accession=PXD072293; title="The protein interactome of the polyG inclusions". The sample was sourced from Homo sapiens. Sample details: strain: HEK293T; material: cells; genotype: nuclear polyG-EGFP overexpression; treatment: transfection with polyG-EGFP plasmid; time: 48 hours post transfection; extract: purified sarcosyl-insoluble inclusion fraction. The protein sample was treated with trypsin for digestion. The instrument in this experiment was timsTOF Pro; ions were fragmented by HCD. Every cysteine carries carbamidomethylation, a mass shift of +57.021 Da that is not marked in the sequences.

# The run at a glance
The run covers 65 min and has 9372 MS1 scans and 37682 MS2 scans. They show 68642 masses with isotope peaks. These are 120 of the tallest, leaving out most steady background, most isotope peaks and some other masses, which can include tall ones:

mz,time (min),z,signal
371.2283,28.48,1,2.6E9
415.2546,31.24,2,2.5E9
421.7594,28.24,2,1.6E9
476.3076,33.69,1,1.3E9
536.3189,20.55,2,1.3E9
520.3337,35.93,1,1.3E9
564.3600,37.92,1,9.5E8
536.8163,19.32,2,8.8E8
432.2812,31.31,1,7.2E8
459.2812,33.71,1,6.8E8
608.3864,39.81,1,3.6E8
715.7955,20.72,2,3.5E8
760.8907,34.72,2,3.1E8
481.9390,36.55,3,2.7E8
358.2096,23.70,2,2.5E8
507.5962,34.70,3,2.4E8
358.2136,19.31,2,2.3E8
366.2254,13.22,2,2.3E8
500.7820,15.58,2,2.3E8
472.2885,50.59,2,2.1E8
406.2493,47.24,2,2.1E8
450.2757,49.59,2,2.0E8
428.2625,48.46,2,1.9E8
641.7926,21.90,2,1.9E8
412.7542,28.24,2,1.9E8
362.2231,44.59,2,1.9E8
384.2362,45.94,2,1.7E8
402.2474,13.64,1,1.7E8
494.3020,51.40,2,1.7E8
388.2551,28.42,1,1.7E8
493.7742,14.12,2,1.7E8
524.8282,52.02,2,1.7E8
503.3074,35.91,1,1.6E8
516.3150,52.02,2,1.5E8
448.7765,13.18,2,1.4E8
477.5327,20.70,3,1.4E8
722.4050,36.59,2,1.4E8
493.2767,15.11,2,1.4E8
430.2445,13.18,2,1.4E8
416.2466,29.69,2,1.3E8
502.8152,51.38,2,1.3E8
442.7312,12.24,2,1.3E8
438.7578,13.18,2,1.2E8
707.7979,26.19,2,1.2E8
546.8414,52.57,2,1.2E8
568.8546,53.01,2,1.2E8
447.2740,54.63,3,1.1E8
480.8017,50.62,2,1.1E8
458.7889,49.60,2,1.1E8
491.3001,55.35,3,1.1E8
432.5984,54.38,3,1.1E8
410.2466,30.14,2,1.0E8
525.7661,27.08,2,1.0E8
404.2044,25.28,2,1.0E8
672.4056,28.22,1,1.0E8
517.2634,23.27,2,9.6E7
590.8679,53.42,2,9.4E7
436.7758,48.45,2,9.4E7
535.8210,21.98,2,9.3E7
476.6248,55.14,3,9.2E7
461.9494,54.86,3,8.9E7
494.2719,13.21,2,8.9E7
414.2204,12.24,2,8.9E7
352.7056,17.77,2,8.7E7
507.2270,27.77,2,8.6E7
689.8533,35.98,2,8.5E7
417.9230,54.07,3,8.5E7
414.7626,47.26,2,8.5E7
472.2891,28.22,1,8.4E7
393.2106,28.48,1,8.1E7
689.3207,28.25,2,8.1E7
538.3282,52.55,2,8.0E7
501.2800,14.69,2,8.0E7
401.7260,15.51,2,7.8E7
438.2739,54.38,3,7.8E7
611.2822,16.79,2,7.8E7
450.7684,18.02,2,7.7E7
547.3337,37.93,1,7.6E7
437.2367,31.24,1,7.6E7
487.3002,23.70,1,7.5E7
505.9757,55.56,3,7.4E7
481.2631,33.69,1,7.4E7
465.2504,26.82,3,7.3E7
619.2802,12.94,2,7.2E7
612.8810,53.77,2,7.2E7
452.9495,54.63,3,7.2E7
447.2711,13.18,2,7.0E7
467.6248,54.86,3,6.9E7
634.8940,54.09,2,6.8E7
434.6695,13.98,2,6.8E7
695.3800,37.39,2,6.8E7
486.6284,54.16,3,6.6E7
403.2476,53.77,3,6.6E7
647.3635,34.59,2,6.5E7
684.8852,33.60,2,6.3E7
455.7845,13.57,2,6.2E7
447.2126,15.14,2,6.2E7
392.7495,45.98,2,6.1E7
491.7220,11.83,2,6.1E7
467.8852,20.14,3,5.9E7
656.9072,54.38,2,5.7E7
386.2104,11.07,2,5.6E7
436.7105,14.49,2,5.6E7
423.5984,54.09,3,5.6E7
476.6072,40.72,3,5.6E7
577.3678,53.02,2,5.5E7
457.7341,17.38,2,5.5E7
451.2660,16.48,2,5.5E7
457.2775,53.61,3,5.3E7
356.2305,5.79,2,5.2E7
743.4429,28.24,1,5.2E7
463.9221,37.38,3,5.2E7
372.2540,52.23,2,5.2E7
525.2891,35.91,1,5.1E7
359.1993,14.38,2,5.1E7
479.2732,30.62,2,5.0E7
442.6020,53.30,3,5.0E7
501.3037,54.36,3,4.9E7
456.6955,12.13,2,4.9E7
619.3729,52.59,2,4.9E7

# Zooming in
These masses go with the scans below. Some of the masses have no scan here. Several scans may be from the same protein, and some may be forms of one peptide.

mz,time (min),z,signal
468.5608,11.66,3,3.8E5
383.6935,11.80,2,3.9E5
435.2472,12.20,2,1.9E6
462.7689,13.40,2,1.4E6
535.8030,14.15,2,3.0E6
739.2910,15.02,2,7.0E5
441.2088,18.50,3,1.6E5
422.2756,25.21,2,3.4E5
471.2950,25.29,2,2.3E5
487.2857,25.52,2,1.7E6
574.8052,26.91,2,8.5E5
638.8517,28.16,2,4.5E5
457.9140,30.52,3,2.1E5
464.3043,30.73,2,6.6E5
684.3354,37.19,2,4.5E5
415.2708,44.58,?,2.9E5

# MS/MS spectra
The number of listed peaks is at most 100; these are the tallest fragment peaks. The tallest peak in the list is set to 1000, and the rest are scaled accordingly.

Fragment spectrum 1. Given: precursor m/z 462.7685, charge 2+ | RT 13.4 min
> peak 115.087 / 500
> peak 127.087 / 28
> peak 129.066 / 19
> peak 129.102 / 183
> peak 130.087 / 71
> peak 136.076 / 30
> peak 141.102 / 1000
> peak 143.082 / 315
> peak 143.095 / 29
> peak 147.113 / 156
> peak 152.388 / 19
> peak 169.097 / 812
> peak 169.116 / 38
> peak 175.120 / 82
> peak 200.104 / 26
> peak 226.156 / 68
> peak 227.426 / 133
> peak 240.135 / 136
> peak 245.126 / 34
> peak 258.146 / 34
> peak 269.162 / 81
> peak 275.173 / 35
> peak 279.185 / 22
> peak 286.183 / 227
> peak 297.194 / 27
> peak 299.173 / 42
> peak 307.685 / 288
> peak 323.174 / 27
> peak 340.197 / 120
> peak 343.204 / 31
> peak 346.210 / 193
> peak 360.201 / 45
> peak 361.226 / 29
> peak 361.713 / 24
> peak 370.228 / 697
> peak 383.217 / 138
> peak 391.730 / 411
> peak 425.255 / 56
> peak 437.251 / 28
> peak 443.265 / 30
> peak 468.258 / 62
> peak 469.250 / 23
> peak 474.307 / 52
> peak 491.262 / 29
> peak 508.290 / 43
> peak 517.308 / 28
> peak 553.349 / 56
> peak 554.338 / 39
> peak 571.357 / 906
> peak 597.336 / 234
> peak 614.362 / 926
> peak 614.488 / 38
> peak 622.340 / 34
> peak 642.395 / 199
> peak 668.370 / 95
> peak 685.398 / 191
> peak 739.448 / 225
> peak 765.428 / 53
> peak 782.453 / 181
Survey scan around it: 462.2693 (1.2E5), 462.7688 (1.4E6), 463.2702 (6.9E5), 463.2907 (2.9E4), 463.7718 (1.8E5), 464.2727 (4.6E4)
Matches:
  AAPAPK(+43.01)AQK: strong
Protein: Large ribosomal subunit protein eL14 (RPL14, P50914)
Peak labels:
- 141.102: internal AP-CO
- 614.362: y5
- 169.097: internal AP
- 115.087: a2
- 391.730: y7 2+
- 143.082: b2
- 307.685: y5 2+
- 597.336: y5-NH3
- 346.210: y3
- 685.398: y6
- 129.102: y1-H2O
- 782.453: y7
- 147.113: y1
- 383.217: y7-NH3 2+
- 240.135: b3
- 340.197: internal APK(+43.01)
- 668.370: y6-NH3
- 269.162: internal PK(+43.01)
- 130.087: y1-NH3
- 468.258: internal PK(+43.01)AQ
- 765.428: y7-NH3
- 508.290: internal PAPK(+43.01)A
- 299.173: y5-NH3 2+
- 275.173: y2
- 258.146: y2-NH3
- 343.204: y6 2+
- 517.308: y4
- 437.251: internal PAPK(+43.01)
- 200.104: internal AQ

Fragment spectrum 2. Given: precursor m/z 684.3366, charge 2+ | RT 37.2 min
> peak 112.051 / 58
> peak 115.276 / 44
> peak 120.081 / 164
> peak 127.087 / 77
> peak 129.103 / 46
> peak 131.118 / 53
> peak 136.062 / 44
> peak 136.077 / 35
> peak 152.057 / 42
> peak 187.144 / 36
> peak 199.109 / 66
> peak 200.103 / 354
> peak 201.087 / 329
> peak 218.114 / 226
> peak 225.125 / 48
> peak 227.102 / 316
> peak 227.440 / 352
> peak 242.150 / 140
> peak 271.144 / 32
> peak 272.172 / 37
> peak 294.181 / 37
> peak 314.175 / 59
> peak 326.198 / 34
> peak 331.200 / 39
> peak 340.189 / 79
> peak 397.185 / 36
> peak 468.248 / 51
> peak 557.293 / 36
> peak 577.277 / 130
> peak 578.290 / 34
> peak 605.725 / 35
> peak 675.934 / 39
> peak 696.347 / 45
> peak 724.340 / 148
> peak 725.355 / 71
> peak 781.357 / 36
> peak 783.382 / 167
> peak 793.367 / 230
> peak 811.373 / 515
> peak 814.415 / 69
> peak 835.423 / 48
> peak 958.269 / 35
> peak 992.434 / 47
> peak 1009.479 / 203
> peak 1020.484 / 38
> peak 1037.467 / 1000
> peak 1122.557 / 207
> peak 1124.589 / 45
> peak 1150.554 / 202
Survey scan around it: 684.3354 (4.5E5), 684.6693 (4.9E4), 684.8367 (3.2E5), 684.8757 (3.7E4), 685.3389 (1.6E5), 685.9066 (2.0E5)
Matches:
  RFGSEFSPELQA: strong
Protein: Hemoglobin fetal subunit beta (P02081, Bos taurus) (or a close relative), a common contaminant
Peak labels:
- 1037.467: b9
- 811.373: b7
- 200.103: y2-H2O
- 201.087: y2-NH3
- 227.102: internal PE
- 793.367: b7-H2O
- 218.114: y2
- 1122.557: a10
- 1009.479: a9
- 1150.554: b10
- 783.382: a7
- 120.081: Imm-F
- 724.340: b6
- 242.150: internal LQ
- 577.277: b5
- 340.189: internal PEL
- 199.109: internal PE-CO
- 314.175: y3-NH3
- 468.248: internal PELQ
- 696.347: a6
- 331.200: y3
- 557.293: y5
- 397.185: b7-H2O 2+

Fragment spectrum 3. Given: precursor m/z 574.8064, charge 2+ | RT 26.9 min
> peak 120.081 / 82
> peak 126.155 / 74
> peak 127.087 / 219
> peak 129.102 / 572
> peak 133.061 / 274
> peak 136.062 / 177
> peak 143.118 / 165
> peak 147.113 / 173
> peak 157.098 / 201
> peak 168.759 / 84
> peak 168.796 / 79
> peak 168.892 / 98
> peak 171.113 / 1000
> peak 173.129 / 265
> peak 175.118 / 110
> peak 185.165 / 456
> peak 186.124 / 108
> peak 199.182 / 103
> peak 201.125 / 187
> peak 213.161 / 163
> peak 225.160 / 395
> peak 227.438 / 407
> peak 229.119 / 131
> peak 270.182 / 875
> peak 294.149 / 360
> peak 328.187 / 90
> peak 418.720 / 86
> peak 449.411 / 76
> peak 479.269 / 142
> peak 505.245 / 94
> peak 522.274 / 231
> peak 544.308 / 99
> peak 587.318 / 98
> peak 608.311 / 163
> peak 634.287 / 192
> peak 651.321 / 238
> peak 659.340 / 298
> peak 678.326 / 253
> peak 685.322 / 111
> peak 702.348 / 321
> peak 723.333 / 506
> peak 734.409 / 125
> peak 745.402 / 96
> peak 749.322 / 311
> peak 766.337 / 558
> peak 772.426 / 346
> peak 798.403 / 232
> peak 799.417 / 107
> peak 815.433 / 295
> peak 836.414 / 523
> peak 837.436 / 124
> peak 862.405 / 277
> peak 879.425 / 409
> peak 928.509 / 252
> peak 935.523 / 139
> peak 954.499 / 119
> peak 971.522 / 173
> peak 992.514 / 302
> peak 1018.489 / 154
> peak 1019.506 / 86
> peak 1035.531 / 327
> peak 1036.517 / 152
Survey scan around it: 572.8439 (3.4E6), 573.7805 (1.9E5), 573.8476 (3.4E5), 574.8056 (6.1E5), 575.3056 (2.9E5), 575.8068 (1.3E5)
Matches:
  IGVLDEGK(+43.01)M(+15.99)K: strong
Protein: Small ribosomal subunit protein uS4 (RPS9, P46781)
Peak labels:
- 171.113: b2
- 270.182: b3
- 129.102: y1-H2O
- 766.337: y6
- 879.425: y7
- 294.149: y2
- 702.348: y6-CH4SO
- 815.433: y7-CH4SO
- 862.405: y7-NH3
- 522.274: y4
- 634.287: y5-NH3
- 971.522: y9-CH4SO
- 147.113: y1
- 143.118: a2
- 1018.489: y9-NH3
- 587.318: y5-CH4SO
- 505.245: y4-NH3
- 328.187: internal VLD

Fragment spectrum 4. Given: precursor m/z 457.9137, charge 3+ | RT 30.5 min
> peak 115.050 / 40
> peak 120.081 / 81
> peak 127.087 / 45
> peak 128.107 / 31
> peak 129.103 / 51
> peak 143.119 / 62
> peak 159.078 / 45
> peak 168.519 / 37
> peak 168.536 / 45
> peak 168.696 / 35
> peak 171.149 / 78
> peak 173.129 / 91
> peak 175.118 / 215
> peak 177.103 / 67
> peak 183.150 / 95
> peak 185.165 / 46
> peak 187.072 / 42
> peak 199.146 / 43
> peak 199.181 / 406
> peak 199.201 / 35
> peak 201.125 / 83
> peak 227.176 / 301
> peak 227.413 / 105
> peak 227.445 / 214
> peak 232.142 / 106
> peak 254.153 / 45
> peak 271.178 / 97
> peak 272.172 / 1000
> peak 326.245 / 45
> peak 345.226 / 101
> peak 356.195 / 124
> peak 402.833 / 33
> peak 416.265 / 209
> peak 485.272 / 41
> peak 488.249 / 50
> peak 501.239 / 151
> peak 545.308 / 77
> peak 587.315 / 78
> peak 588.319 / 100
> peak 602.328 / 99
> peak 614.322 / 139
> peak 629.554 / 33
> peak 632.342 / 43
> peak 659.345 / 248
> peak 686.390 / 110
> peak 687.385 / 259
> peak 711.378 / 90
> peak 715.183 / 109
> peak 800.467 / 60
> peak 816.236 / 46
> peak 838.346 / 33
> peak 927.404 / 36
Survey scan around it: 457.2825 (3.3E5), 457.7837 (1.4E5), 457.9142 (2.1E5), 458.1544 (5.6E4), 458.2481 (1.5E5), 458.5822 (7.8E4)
Matches:
  VK(+43.01)VDEVGGEALGR: moderate
  (+43.01)-VKVDEVGGEALGR: very weak
Same sequence; the site is what is uncertain.
Protein: Hemoglobin fetal subunit beta (P02081, Bos taurus) (or a close relative), a common contaminant
Peak labels under the best match:
- 659.345: y7
- 175.118: y1
- 416.265: y4
- 614.322: b5
- 232.142: y2
- 345.226: y3
- 602.328: y6
- 271.178: b2
- 545.308: y5
- 127.087: b2-H2O 2+
- 254.153: b2-NH3
- 485.272: b4

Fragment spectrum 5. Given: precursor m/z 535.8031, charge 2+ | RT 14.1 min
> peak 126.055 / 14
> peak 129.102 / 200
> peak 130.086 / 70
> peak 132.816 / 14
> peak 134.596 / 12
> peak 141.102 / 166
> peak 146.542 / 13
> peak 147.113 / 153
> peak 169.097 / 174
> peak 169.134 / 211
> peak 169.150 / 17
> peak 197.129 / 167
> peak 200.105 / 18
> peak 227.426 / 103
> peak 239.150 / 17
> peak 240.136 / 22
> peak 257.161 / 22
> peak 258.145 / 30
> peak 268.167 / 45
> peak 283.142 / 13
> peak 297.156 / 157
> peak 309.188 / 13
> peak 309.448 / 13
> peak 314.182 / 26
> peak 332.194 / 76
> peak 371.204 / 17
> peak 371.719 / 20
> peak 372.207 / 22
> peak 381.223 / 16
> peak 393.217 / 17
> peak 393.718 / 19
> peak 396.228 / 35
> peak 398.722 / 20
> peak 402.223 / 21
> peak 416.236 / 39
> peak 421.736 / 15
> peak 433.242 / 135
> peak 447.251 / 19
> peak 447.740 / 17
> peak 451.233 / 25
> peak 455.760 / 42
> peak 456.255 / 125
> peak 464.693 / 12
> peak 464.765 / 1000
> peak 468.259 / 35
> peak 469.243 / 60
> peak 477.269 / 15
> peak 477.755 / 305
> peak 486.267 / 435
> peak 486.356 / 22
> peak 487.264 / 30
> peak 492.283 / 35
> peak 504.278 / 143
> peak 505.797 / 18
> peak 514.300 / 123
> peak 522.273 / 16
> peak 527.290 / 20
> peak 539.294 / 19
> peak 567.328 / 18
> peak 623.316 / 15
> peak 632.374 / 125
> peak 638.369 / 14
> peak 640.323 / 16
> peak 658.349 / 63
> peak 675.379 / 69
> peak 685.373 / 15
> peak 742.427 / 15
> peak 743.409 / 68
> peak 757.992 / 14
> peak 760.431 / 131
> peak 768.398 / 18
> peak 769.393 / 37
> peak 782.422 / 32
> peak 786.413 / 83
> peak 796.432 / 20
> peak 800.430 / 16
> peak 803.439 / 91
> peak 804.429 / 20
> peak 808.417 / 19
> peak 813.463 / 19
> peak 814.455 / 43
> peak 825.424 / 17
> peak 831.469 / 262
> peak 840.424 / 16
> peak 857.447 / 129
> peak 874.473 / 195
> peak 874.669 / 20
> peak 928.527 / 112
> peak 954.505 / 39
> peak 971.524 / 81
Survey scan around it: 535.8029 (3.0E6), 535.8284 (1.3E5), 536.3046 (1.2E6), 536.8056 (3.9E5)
Matches:
  VPAQK(+43.01)ATGQK: strong
Protein: Large ribosomal subunit protein eL14 (RPL14, P50914)
Peak labels:
- 486.267: y9 2+
- 477.755: y9-NH3 2+
- 169.134: a2
- 129.102: y1-H2O
- 874.473: y8
- 169.097: internal PA
- 197.129: b2
- 141.102: internal PA-CO
- 297.156: internal PAQ
- 147.113: y1
- 504.278: y5
- 433.242: y4
- 857.447: y8-NH3
- 803.439: y7
- 786.413: y7-NH3
- 971.524: y9
- 332.194: y3
- 130.086: y1-NH3
- 675.379: y6
- 658.349: y6-NH3
- 268.167: b3
- 954.505: y9-NH3
- 468.259: internal PAQK(+43.01)
- 396.228: b4
- 258.145: y2-NH3
- 314.182: y3-H2O
- 257.161: y2-H2O
- 402.223: y7 2+
- 527.290: precursor-NH3 2+
- 398.722: b8 2+
- 796.432: b8
- 539.294: internal PAQK(+43.01)A
- 567.328: b5
- 200.105: internal AQ
- 393.217: y7-H2O 2+
- 371.204: internal AQK(+43.01)
- 638.369: b6

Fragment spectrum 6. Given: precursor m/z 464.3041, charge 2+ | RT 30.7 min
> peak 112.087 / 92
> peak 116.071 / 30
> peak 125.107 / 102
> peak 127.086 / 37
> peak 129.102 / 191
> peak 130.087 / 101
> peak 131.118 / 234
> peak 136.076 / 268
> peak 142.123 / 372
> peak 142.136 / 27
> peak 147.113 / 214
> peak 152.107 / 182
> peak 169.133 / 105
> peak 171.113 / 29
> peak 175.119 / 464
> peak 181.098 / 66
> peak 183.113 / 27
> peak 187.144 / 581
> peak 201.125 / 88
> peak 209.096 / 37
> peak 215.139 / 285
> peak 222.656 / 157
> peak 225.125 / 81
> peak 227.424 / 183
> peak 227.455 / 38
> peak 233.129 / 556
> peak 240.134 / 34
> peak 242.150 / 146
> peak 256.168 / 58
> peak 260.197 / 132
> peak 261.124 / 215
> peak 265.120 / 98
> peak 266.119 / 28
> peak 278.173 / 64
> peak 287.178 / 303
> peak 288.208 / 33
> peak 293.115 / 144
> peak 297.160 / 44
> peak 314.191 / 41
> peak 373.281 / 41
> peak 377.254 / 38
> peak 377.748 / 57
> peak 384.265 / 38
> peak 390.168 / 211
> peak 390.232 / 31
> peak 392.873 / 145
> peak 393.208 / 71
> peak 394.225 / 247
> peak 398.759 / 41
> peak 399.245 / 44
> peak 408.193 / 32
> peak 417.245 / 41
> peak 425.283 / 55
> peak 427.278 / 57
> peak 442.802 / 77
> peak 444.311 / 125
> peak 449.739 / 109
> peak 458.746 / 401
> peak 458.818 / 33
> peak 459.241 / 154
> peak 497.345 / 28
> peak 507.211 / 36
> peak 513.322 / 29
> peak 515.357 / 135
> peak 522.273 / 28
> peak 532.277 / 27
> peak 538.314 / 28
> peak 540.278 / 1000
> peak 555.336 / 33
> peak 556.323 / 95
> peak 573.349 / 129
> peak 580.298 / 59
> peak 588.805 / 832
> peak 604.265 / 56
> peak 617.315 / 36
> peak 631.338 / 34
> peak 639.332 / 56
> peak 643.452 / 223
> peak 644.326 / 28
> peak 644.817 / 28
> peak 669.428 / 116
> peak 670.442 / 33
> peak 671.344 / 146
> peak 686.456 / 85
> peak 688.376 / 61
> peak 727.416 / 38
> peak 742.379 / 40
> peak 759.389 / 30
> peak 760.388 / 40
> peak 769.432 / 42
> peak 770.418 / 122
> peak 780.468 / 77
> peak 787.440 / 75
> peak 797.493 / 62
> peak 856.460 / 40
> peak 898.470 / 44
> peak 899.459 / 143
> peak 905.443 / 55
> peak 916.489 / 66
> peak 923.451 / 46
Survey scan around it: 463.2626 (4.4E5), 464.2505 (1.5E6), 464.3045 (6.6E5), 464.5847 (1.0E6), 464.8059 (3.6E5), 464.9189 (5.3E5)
Matches:
  LQK(+43.01)AALLK: weak
Protein: Large ribosomal subunit protein eL14 (RPL14, P50914), if the peptide is right
Peak labels:
- 147.113: y1
- 129.102: y1-H2O
- 242.150: b2
- 515.357: y5
- 260.197: y2
- 669.428: y6-NH3
- 130.087: y1-NH3
- 686.456: y6
- 225.125: b2-NH3
- 797.493: y7-NH3
- 399.245: y7-NH3 2+
- 373.281: y3

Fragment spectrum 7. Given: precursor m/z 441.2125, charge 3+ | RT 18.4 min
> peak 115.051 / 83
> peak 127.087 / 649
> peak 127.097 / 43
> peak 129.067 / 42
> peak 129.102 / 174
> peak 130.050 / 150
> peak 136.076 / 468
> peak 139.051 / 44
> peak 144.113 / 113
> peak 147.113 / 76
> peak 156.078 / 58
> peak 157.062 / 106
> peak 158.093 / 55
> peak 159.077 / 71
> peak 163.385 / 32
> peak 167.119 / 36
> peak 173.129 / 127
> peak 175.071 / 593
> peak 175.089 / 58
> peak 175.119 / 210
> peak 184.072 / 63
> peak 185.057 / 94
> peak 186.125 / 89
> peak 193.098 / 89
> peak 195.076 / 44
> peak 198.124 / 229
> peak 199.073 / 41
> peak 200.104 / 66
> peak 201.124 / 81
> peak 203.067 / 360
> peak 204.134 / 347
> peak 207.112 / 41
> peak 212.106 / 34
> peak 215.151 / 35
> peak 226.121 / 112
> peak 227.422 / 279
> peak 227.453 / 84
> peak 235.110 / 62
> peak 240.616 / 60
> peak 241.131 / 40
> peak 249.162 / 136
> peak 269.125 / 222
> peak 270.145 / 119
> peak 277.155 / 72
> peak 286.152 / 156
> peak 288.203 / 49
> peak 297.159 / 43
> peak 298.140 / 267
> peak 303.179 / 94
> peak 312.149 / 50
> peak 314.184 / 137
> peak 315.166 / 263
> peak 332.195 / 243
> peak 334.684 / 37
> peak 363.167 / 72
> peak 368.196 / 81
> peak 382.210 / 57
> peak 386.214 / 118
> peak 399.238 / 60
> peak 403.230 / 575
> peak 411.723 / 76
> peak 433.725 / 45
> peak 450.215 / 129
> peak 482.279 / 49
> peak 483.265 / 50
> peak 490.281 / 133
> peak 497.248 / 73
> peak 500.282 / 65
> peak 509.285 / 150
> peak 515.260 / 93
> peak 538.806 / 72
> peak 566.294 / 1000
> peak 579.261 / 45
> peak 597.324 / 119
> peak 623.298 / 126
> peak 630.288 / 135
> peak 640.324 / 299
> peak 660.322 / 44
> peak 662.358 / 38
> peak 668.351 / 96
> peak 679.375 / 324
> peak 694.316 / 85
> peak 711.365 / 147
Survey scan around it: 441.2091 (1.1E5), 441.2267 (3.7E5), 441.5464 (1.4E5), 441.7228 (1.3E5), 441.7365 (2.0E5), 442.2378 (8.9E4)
Matches:
  K(+43.01)NLTQDEM(+15.99)QR: weak
Protein: Eukaryotic translation initiation factor 3 subunit A (EIF3A, Q14152), if the peptide is right
Peak labels:
- 269.125: b2-NH3
- 175.119: y1
- 286.152: b2
- 630.288: y5-CH4SO
- 450.215: y3
- 386.214: y3-CH4SO
- 144.113: a1
- 303.179: y2
- 515.260: y4-CH4SO
- 500.282: b4
- 399.238: b3
- 382.210: b3-NH3
- 158.093: y1-NH3
- 483.265: b4-NH3
- 482.279: b4-H2O
- 579.261: y4

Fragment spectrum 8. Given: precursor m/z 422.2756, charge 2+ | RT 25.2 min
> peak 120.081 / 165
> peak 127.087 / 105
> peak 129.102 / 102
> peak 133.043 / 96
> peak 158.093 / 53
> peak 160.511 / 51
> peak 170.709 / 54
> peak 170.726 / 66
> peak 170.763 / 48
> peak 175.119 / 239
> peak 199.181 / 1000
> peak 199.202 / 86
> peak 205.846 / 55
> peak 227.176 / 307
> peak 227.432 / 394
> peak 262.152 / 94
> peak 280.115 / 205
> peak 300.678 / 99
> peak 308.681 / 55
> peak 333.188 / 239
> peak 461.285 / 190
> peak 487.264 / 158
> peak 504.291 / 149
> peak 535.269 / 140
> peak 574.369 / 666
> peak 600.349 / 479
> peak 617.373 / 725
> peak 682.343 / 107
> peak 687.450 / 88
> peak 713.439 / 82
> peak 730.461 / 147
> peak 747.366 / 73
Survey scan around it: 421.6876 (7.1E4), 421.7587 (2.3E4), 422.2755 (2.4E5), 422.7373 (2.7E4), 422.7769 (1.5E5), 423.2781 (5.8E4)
Matches:
  IILK(+43.01)ASR: strong
Protein: DNA mismatch repair protein Msh2 (MSH2, P43246)
Peak labels:
- 199.181: a2
- 617.373: y5
- 600.349: y5-NH3
- 227.176: b2
- 175.119: y1
- 333.188: y3
- 487.264: y4-NH3
- 504.291: y4
- 730.461: y6
- 300.678: y5-NH3 2+
- 262.152: y2
- 713.439: y6-NH3
- 158.093: y1-NH3

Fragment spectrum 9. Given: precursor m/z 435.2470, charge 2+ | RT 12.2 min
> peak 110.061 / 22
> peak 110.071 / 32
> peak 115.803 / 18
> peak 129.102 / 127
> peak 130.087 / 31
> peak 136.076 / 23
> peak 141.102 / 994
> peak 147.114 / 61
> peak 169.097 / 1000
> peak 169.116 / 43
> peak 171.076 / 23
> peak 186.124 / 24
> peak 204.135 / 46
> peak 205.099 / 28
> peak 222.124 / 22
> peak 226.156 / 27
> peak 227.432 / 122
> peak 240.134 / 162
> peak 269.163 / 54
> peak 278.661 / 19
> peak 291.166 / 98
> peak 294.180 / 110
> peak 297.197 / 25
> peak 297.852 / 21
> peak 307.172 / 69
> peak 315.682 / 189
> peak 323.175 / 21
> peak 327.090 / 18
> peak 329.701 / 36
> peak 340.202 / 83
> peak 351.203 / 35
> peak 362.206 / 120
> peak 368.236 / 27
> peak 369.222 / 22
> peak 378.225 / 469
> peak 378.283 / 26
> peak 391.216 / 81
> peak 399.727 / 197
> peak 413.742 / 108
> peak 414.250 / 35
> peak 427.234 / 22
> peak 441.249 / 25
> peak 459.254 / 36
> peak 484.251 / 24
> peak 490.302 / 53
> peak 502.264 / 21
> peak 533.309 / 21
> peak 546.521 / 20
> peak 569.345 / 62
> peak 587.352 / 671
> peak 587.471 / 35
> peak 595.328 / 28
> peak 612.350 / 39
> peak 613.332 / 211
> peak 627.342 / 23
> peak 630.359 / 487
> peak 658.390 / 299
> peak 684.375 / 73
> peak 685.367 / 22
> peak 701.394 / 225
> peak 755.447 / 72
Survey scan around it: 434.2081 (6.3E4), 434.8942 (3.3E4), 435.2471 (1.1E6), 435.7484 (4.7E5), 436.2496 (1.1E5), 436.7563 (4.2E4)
Matches:
  APAPK(+43.01)ASGK: strong
Protein: Large ribosomal subunit protein eL14 (RPL14, P50914)
Peak labels:
- 169.097: b2
- 141.102: a2
- 630.359: y6
- 701.394: y7
- 613.332: y6-NH3
- 399.727: y8 2+
- 315.682: y6 2+
- 240.134: b3
- 129.102: y1-H2O
- 362.206: y4
- 291.166: y3
- 391.216: y8-NH3 2+
- 684.375: y7-NH3
- 307.172: y6-NH3 2+
- 147.114: y1
- 269.163: internal PK(+43.01)
- 204.135: y2
- 612.350: y6-H2O
- 351.203: y7 2+
- 130.087: y1-NH3
- 484.251: internal PK(+43.01)ASG
- 186.124: y2-H2O
- 427.234: internal PK(+43.01)AS
- 222.124: b3-H2O
- 533.309: y5

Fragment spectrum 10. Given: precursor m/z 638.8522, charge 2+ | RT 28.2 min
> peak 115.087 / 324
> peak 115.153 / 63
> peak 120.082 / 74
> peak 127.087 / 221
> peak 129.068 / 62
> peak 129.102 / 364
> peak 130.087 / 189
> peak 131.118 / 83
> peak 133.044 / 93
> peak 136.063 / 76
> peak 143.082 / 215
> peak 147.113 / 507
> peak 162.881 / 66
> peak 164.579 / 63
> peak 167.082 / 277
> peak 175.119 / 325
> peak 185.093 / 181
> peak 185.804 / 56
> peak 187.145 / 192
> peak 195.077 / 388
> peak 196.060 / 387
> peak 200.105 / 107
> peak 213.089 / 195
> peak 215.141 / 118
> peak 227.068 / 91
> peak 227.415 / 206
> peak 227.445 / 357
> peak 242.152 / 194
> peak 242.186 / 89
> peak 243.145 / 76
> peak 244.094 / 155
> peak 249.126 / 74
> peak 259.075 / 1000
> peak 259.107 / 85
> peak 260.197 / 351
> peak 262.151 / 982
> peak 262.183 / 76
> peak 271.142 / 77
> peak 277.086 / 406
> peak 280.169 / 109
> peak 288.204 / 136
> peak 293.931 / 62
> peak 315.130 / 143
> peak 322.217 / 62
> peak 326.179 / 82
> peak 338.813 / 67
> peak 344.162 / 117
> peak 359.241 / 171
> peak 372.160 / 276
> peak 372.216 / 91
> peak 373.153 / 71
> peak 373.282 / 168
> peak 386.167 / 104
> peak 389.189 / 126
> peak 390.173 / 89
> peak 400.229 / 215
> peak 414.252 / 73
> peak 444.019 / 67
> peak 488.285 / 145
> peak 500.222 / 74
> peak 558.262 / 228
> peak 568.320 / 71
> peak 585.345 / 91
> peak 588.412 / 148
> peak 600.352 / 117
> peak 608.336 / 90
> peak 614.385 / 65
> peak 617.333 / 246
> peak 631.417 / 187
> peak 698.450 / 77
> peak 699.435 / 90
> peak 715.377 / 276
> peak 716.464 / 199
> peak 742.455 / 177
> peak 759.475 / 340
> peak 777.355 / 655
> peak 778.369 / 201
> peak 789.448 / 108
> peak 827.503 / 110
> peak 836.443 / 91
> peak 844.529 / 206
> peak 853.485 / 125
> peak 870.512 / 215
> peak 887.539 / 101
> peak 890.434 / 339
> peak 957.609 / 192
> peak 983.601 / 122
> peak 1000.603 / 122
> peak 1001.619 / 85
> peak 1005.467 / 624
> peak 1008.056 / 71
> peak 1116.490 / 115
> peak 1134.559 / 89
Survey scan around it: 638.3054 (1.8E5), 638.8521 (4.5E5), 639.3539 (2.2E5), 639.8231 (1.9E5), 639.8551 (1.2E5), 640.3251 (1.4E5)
Matches:
  EM(+15.99)LQQSK(+43.01)ILK: strong
Protein: Heat shock protein HSP 90-beta (HSP90AB1, P08238) (or a close relative)
Peak labels:
- 259.075: b2-H2O
- 147.113: y1
- 277.086: b2
- 129.102: y1-H2O
- 260.197: y2
- 759.475: y6
- 372.160: b3-H2O
- 870.512: y7-NH3
- 213.089: b2-CH4SO
- 130.087: y1-NH3
- 631.417: y5
- 742.455: y6-NH3
- 373.282: y3
- 389.189: internal M(+15.99)LQ
- 983.601: y8-NH3
- 1000.603: y8
- 887.539: y7
- 390.173: b3
- 242.186: y2-H2O
- 500.222: b4-H2O
- 614.385: y5-NH3

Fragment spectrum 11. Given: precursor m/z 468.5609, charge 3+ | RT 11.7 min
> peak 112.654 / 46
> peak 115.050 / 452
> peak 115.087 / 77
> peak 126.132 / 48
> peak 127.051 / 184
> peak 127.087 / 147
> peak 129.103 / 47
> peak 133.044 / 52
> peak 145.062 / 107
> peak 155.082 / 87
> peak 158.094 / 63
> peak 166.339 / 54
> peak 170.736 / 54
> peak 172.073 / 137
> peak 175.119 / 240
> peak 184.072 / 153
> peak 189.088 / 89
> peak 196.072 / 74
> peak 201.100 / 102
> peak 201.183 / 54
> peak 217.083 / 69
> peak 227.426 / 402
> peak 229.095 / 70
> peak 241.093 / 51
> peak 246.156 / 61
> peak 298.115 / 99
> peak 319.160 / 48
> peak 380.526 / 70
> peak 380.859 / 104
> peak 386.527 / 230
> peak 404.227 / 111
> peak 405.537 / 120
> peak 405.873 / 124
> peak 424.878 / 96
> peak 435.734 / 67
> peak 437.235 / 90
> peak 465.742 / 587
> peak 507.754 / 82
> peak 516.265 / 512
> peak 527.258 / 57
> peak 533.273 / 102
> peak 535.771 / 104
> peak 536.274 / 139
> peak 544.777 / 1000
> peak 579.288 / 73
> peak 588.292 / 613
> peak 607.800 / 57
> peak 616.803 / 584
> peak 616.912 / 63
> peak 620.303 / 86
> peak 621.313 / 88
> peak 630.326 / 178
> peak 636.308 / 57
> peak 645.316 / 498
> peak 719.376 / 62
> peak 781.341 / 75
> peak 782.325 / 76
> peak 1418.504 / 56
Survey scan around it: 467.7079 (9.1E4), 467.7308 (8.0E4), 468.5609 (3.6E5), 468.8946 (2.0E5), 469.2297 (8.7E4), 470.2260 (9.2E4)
Matches:
  GGGGSGTGSRPEGTAR: very strong
Protein: Isoform 2 of MAP7 domain-containing protein 2 (MAP7D2, Q96T17-2) (or a close relative)
Peak labels:
- 544.777: y11 2+
- 588.292: y12 2+
- 465.742: y9 2+
- 616.803: y13 2+
- 516.265: y10 2+
- 645.316: y14 2+
- 115.050: b2
- 175.119: y1
- 127.051: internal GS-H2O
- 630.326: y6
- 536.274: y11-H2O 2+ M+1
- 172.073: b3
- 404.227: y4
- 145.062: internal GS
- 535.771: y11-H2O 2+
- 201.100: a4
- 533.273: y5
- 298.115: b5-H2O
- 437.235: y8 2+
- 507.754: y10-NH3 2+
- 579.288: y12-H2O 2+
- 229.095: b4
- 158.094: y1-NH3
- 246.156: y2
- 607.800: y13-H2O 2+
- 636.308: y14-H2O 2+

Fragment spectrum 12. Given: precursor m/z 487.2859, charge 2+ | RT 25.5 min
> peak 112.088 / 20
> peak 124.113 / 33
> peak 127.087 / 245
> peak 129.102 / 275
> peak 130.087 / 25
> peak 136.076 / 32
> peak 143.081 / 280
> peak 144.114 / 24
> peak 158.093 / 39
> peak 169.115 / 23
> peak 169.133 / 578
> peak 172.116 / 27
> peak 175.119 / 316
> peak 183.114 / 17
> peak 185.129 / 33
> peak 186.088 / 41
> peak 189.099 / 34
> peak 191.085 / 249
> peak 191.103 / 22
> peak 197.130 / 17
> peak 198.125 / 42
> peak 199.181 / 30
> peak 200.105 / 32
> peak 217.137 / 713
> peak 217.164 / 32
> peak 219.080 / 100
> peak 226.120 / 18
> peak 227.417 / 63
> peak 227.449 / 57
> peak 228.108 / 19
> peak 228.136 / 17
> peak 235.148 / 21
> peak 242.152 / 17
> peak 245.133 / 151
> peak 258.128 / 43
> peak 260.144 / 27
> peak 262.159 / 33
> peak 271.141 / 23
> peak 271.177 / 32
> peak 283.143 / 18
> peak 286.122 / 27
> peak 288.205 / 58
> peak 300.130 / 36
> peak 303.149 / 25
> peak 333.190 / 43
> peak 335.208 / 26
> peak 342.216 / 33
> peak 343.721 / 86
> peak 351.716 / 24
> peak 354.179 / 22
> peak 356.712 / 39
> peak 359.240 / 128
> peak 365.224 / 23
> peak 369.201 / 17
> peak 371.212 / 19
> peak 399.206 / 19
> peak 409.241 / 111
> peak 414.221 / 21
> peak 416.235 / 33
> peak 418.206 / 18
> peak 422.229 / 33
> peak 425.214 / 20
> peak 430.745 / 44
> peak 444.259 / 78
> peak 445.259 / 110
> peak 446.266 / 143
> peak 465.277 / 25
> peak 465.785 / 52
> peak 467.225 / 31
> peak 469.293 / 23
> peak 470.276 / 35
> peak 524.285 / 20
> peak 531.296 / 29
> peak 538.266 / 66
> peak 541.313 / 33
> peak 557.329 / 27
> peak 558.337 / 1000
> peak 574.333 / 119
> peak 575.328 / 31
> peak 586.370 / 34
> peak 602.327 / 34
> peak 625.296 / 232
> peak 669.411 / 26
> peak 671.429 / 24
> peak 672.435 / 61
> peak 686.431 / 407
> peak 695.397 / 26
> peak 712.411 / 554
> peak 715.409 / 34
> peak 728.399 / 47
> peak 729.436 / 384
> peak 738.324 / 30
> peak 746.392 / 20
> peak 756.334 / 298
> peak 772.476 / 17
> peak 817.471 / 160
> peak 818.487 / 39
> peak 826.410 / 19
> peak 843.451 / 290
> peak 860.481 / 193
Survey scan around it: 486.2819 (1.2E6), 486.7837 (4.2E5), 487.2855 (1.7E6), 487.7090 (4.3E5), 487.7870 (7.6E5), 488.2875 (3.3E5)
Matches:
  IMK(+43.01)AQALR: strong
Protein: Heat shock protein HSP 90-beta (HSP90AB1, P08238) (or a close relative)
Peak labels:
- 558.337: y5
- 217.137: a2
- 712.411: y6-NH3
- 729.436: y6
- 175.119: y1
- 843.451: y7-NH3
- 860.481: y7
- 245.133: b2
- 359.240: y3
- 288.205: y2
- 430.745: y7 2+
- 158.093: y1-NH3
- 356.712: y6-NH3 2+
- 470.276: y4-NH3
- 416.235: b3
- 185.129: internal AL
- 422.229: y7-NH3 2+
- 541.313: y5-NH3
- 342.216: y3-NH3
- 271.177: y2-NH3
- 200.105: internal AQ
- 303.149: internal MK(+43.01)
- 271.141: internal AQA
- 469.293: y4-H2O
- 365.224: y6 2+
- 112.088: Imm-R-NH3
- 399.206: b3-NH3

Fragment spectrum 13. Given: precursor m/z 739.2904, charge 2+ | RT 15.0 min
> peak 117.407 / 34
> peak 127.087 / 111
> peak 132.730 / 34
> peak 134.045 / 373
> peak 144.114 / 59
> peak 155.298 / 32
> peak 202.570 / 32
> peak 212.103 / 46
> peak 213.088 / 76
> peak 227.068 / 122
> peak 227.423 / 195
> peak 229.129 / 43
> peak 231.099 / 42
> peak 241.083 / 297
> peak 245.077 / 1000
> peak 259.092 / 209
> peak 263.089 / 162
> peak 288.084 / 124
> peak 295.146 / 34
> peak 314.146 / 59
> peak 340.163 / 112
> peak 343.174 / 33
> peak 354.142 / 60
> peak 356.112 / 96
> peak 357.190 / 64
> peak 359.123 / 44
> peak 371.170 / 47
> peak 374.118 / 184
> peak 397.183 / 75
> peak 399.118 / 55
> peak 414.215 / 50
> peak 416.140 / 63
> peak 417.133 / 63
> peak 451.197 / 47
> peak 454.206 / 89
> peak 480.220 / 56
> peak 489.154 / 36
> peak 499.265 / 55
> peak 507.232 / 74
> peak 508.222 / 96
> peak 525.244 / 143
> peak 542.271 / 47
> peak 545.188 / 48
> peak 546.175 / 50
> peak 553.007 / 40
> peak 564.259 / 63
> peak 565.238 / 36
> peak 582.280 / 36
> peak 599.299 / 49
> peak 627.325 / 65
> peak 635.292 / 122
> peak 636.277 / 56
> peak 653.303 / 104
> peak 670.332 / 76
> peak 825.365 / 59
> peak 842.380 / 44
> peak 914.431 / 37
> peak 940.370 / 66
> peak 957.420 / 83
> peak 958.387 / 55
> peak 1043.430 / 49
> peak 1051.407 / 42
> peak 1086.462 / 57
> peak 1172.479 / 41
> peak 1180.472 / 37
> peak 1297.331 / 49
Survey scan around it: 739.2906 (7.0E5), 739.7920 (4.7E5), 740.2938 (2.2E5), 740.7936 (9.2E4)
Matches:
  (+43.01)-KGQGGAGAGDDEEED: weak
  K(+43.01)GQGGAGAGDDEEED: weak
Same sequence; the site is what is uncertain.
Protein: Small ribosomal subunit protein uS4 (RPS9, P46781)
Peak labels under the best match:
- 245.077: y2-H2O
- 134.045: y1
- 241.083: internal EE-H2O
- 259.092: internal EE
- 374.118: y3-H2O
- 263.089: y2
- 525.244: b6-NH3
- 288.084: internal GDD
- 340.163: b3-NH3
- 653.303: b8-NH3
- 454.206: b5-NH3
- 957.420: b11
- 670.332: b8
- 397.183: b4-NH3
- 940.370: b11-NH3
- 357.190: b3
- 314.146: internal QGGA
- 825.365: b10-NH3
- 144.114: a1
- 1086.462: b12
- 414.215: b4
- 599.299: b7
- 542.271: b6
- 212.103: b2-NH3
- 842.380: b10
- 359.123: internal AGDD
- 229.129: b2
- 231.099: internal EE-CO

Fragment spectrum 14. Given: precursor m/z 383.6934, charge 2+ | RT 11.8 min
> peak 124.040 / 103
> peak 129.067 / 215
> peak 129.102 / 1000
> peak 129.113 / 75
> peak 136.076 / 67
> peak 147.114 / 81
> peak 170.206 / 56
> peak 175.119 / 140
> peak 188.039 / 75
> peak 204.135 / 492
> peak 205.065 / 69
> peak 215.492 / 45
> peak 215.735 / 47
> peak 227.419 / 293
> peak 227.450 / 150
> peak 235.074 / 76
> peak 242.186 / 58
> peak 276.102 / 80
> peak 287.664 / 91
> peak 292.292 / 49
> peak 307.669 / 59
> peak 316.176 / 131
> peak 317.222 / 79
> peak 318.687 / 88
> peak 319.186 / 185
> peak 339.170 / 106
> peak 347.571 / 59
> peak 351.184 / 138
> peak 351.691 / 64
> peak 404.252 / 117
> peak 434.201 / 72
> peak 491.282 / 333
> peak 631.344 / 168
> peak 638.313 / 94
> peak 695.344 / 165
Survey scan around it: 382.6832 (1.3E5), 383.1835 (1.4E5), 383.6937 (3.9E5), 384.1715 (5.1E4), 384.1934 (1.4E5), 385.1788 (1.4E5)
Matches:
  AGM(+15.99)SSLKG: very strong
Protein: T-complex protein 1 subunit zeta (CCT6A, P40227)
Peak labels:
- 204.135: y2
- 491.282: y5
- 129.067: b2
- 631.344: y7-CH4SO
- 695.344: y7
- 404.252: y4
- 339.170: y7-H2O 2+
- 638.313: y6
- 276.102: b3
- 317.222: y3
- 351.691: precursor-CH4SO 2+

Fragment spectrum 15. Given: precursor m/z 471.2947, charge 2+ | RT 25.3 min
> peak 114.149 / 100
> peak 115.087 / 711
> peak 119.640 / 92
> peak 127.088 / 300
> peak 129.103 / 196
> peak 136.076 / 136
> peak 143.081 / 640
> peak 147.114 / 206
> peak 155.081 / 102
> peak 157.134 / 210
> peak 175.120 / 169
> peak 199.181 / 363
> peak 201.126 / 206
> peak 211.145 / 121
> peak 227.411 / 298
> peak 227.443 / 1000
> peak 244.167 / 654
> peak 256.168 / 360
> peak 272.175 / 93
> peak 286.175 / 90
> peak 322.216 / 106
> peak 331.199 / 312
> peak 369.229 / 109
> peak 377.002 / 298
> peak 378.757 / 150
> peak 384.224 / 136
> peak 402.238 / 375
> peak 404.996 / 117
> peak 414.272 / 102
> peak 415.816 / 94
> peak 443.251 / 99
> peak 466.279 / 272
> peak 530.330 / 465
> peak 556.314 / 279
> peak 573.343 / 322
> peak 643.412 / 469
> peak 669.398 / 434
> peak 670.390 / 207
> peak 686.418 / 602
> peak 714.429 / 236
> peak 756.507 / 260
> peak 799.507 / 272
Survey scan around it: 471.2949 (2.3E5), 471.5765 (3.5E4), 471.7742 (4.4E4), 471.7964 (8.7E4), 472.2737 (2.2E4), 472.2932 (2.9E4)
Matches:
  AALLK(+43.01)ASPK: strong
Protein: Large ribosomal subunit protein eL14 (RPL14, P50914)
Peak labels:
- 115.087: a2
- 244.167: y2
- 143.081: b2
- 686.418: y6
- 669.398: y6-NH3
- 402.238: y4
- 256.168: b3
- 573.343: y5
- 331.199: y3
- 556.314: y5-NH3
- 799.507: y7
- 147.114: y1
- 129.103: y1-H2O
- 384.224: y4-H2O

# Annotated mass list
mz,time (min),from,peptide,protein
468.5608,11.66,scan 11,GGGGSGTGSRPEGTAR,MAP7D2 (or a close relative)
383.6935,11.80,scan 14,AGM(+15.99)SSLKG,CCT6A
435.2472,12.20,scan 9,APAPK(+43.01)ASGK,RPL14
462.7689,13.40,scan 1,AAPAPK(+43.01)AQK,RPL14
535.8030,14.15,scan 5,VPAQK(+43.01)ATGQK,RPL14
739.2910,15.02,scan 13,(+43.01)-KGQGGAGAGDDEEED (site uncertain),RPS9
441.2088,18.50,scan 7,K(+43.01)NLTQDEM(+15.99)QR (only a guess),"EIF3A, if the peptide is right"
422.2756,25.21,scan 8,IILK(+43.01)ASR,MSH2
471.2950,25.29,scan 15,AALLK(+43.01)ASPK,RPL14
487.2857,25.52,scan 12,IMK(+43.01)AQALR,HSP90AB1 (or a close relative)
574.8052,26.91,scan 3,IGVLDEGK(+43.01)M(+15.99)K,RPS9
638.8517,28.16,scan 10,EM(+15.99)LQQSK(+43.01)ILK,HSP90AB1 (or a close relative)
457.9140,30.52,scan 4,VK(+43.01)VDEVGGEALGR (site uncertain),"Hemoglobin fetal subunit beta (P02081) of Bos taurus (or a close relative), a contaminant"
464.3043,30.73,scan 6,LQK(+43.01)AALLK (only a guess),"RPL14, if the peptide is right"
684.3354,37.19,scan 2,RFGSEFSPELQA,"Hemoglobin fetal subunit beta (P02081) of Bos taurus (or a close relative), a contaminant"
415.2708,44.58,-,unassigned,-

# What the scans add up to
- Scans 1, 5, 9 and 15: 4 peptides of Large ribosomal subunit protein eL14 (RPL14, P50914). These scans cover residues 133-141, 178-196 and 205-213 of its 215 residues. Scan 6 may belong here too.
- Scans 2 and 4: 2 peptides of Hemoglobin fetal subunit beta (P02081, Bos taurus), a common contaminant. These scans cover residues 17-29 and 116-127 of its 145 residues.
- Scans 3 and 13: 2 peptides of Small ribosomal subunit protein uS4 (RPS9, P46781). These scans cover residues 84-93 and 180-194 of its 194 residues.
- Scans 10 and 12: 2 peptides of Heat shock protein HSP 90-beta (HSP90AB1, P08238). These scans cover residues 393-402 and 605-612 of its 724 residues. Each could also come from a close relative.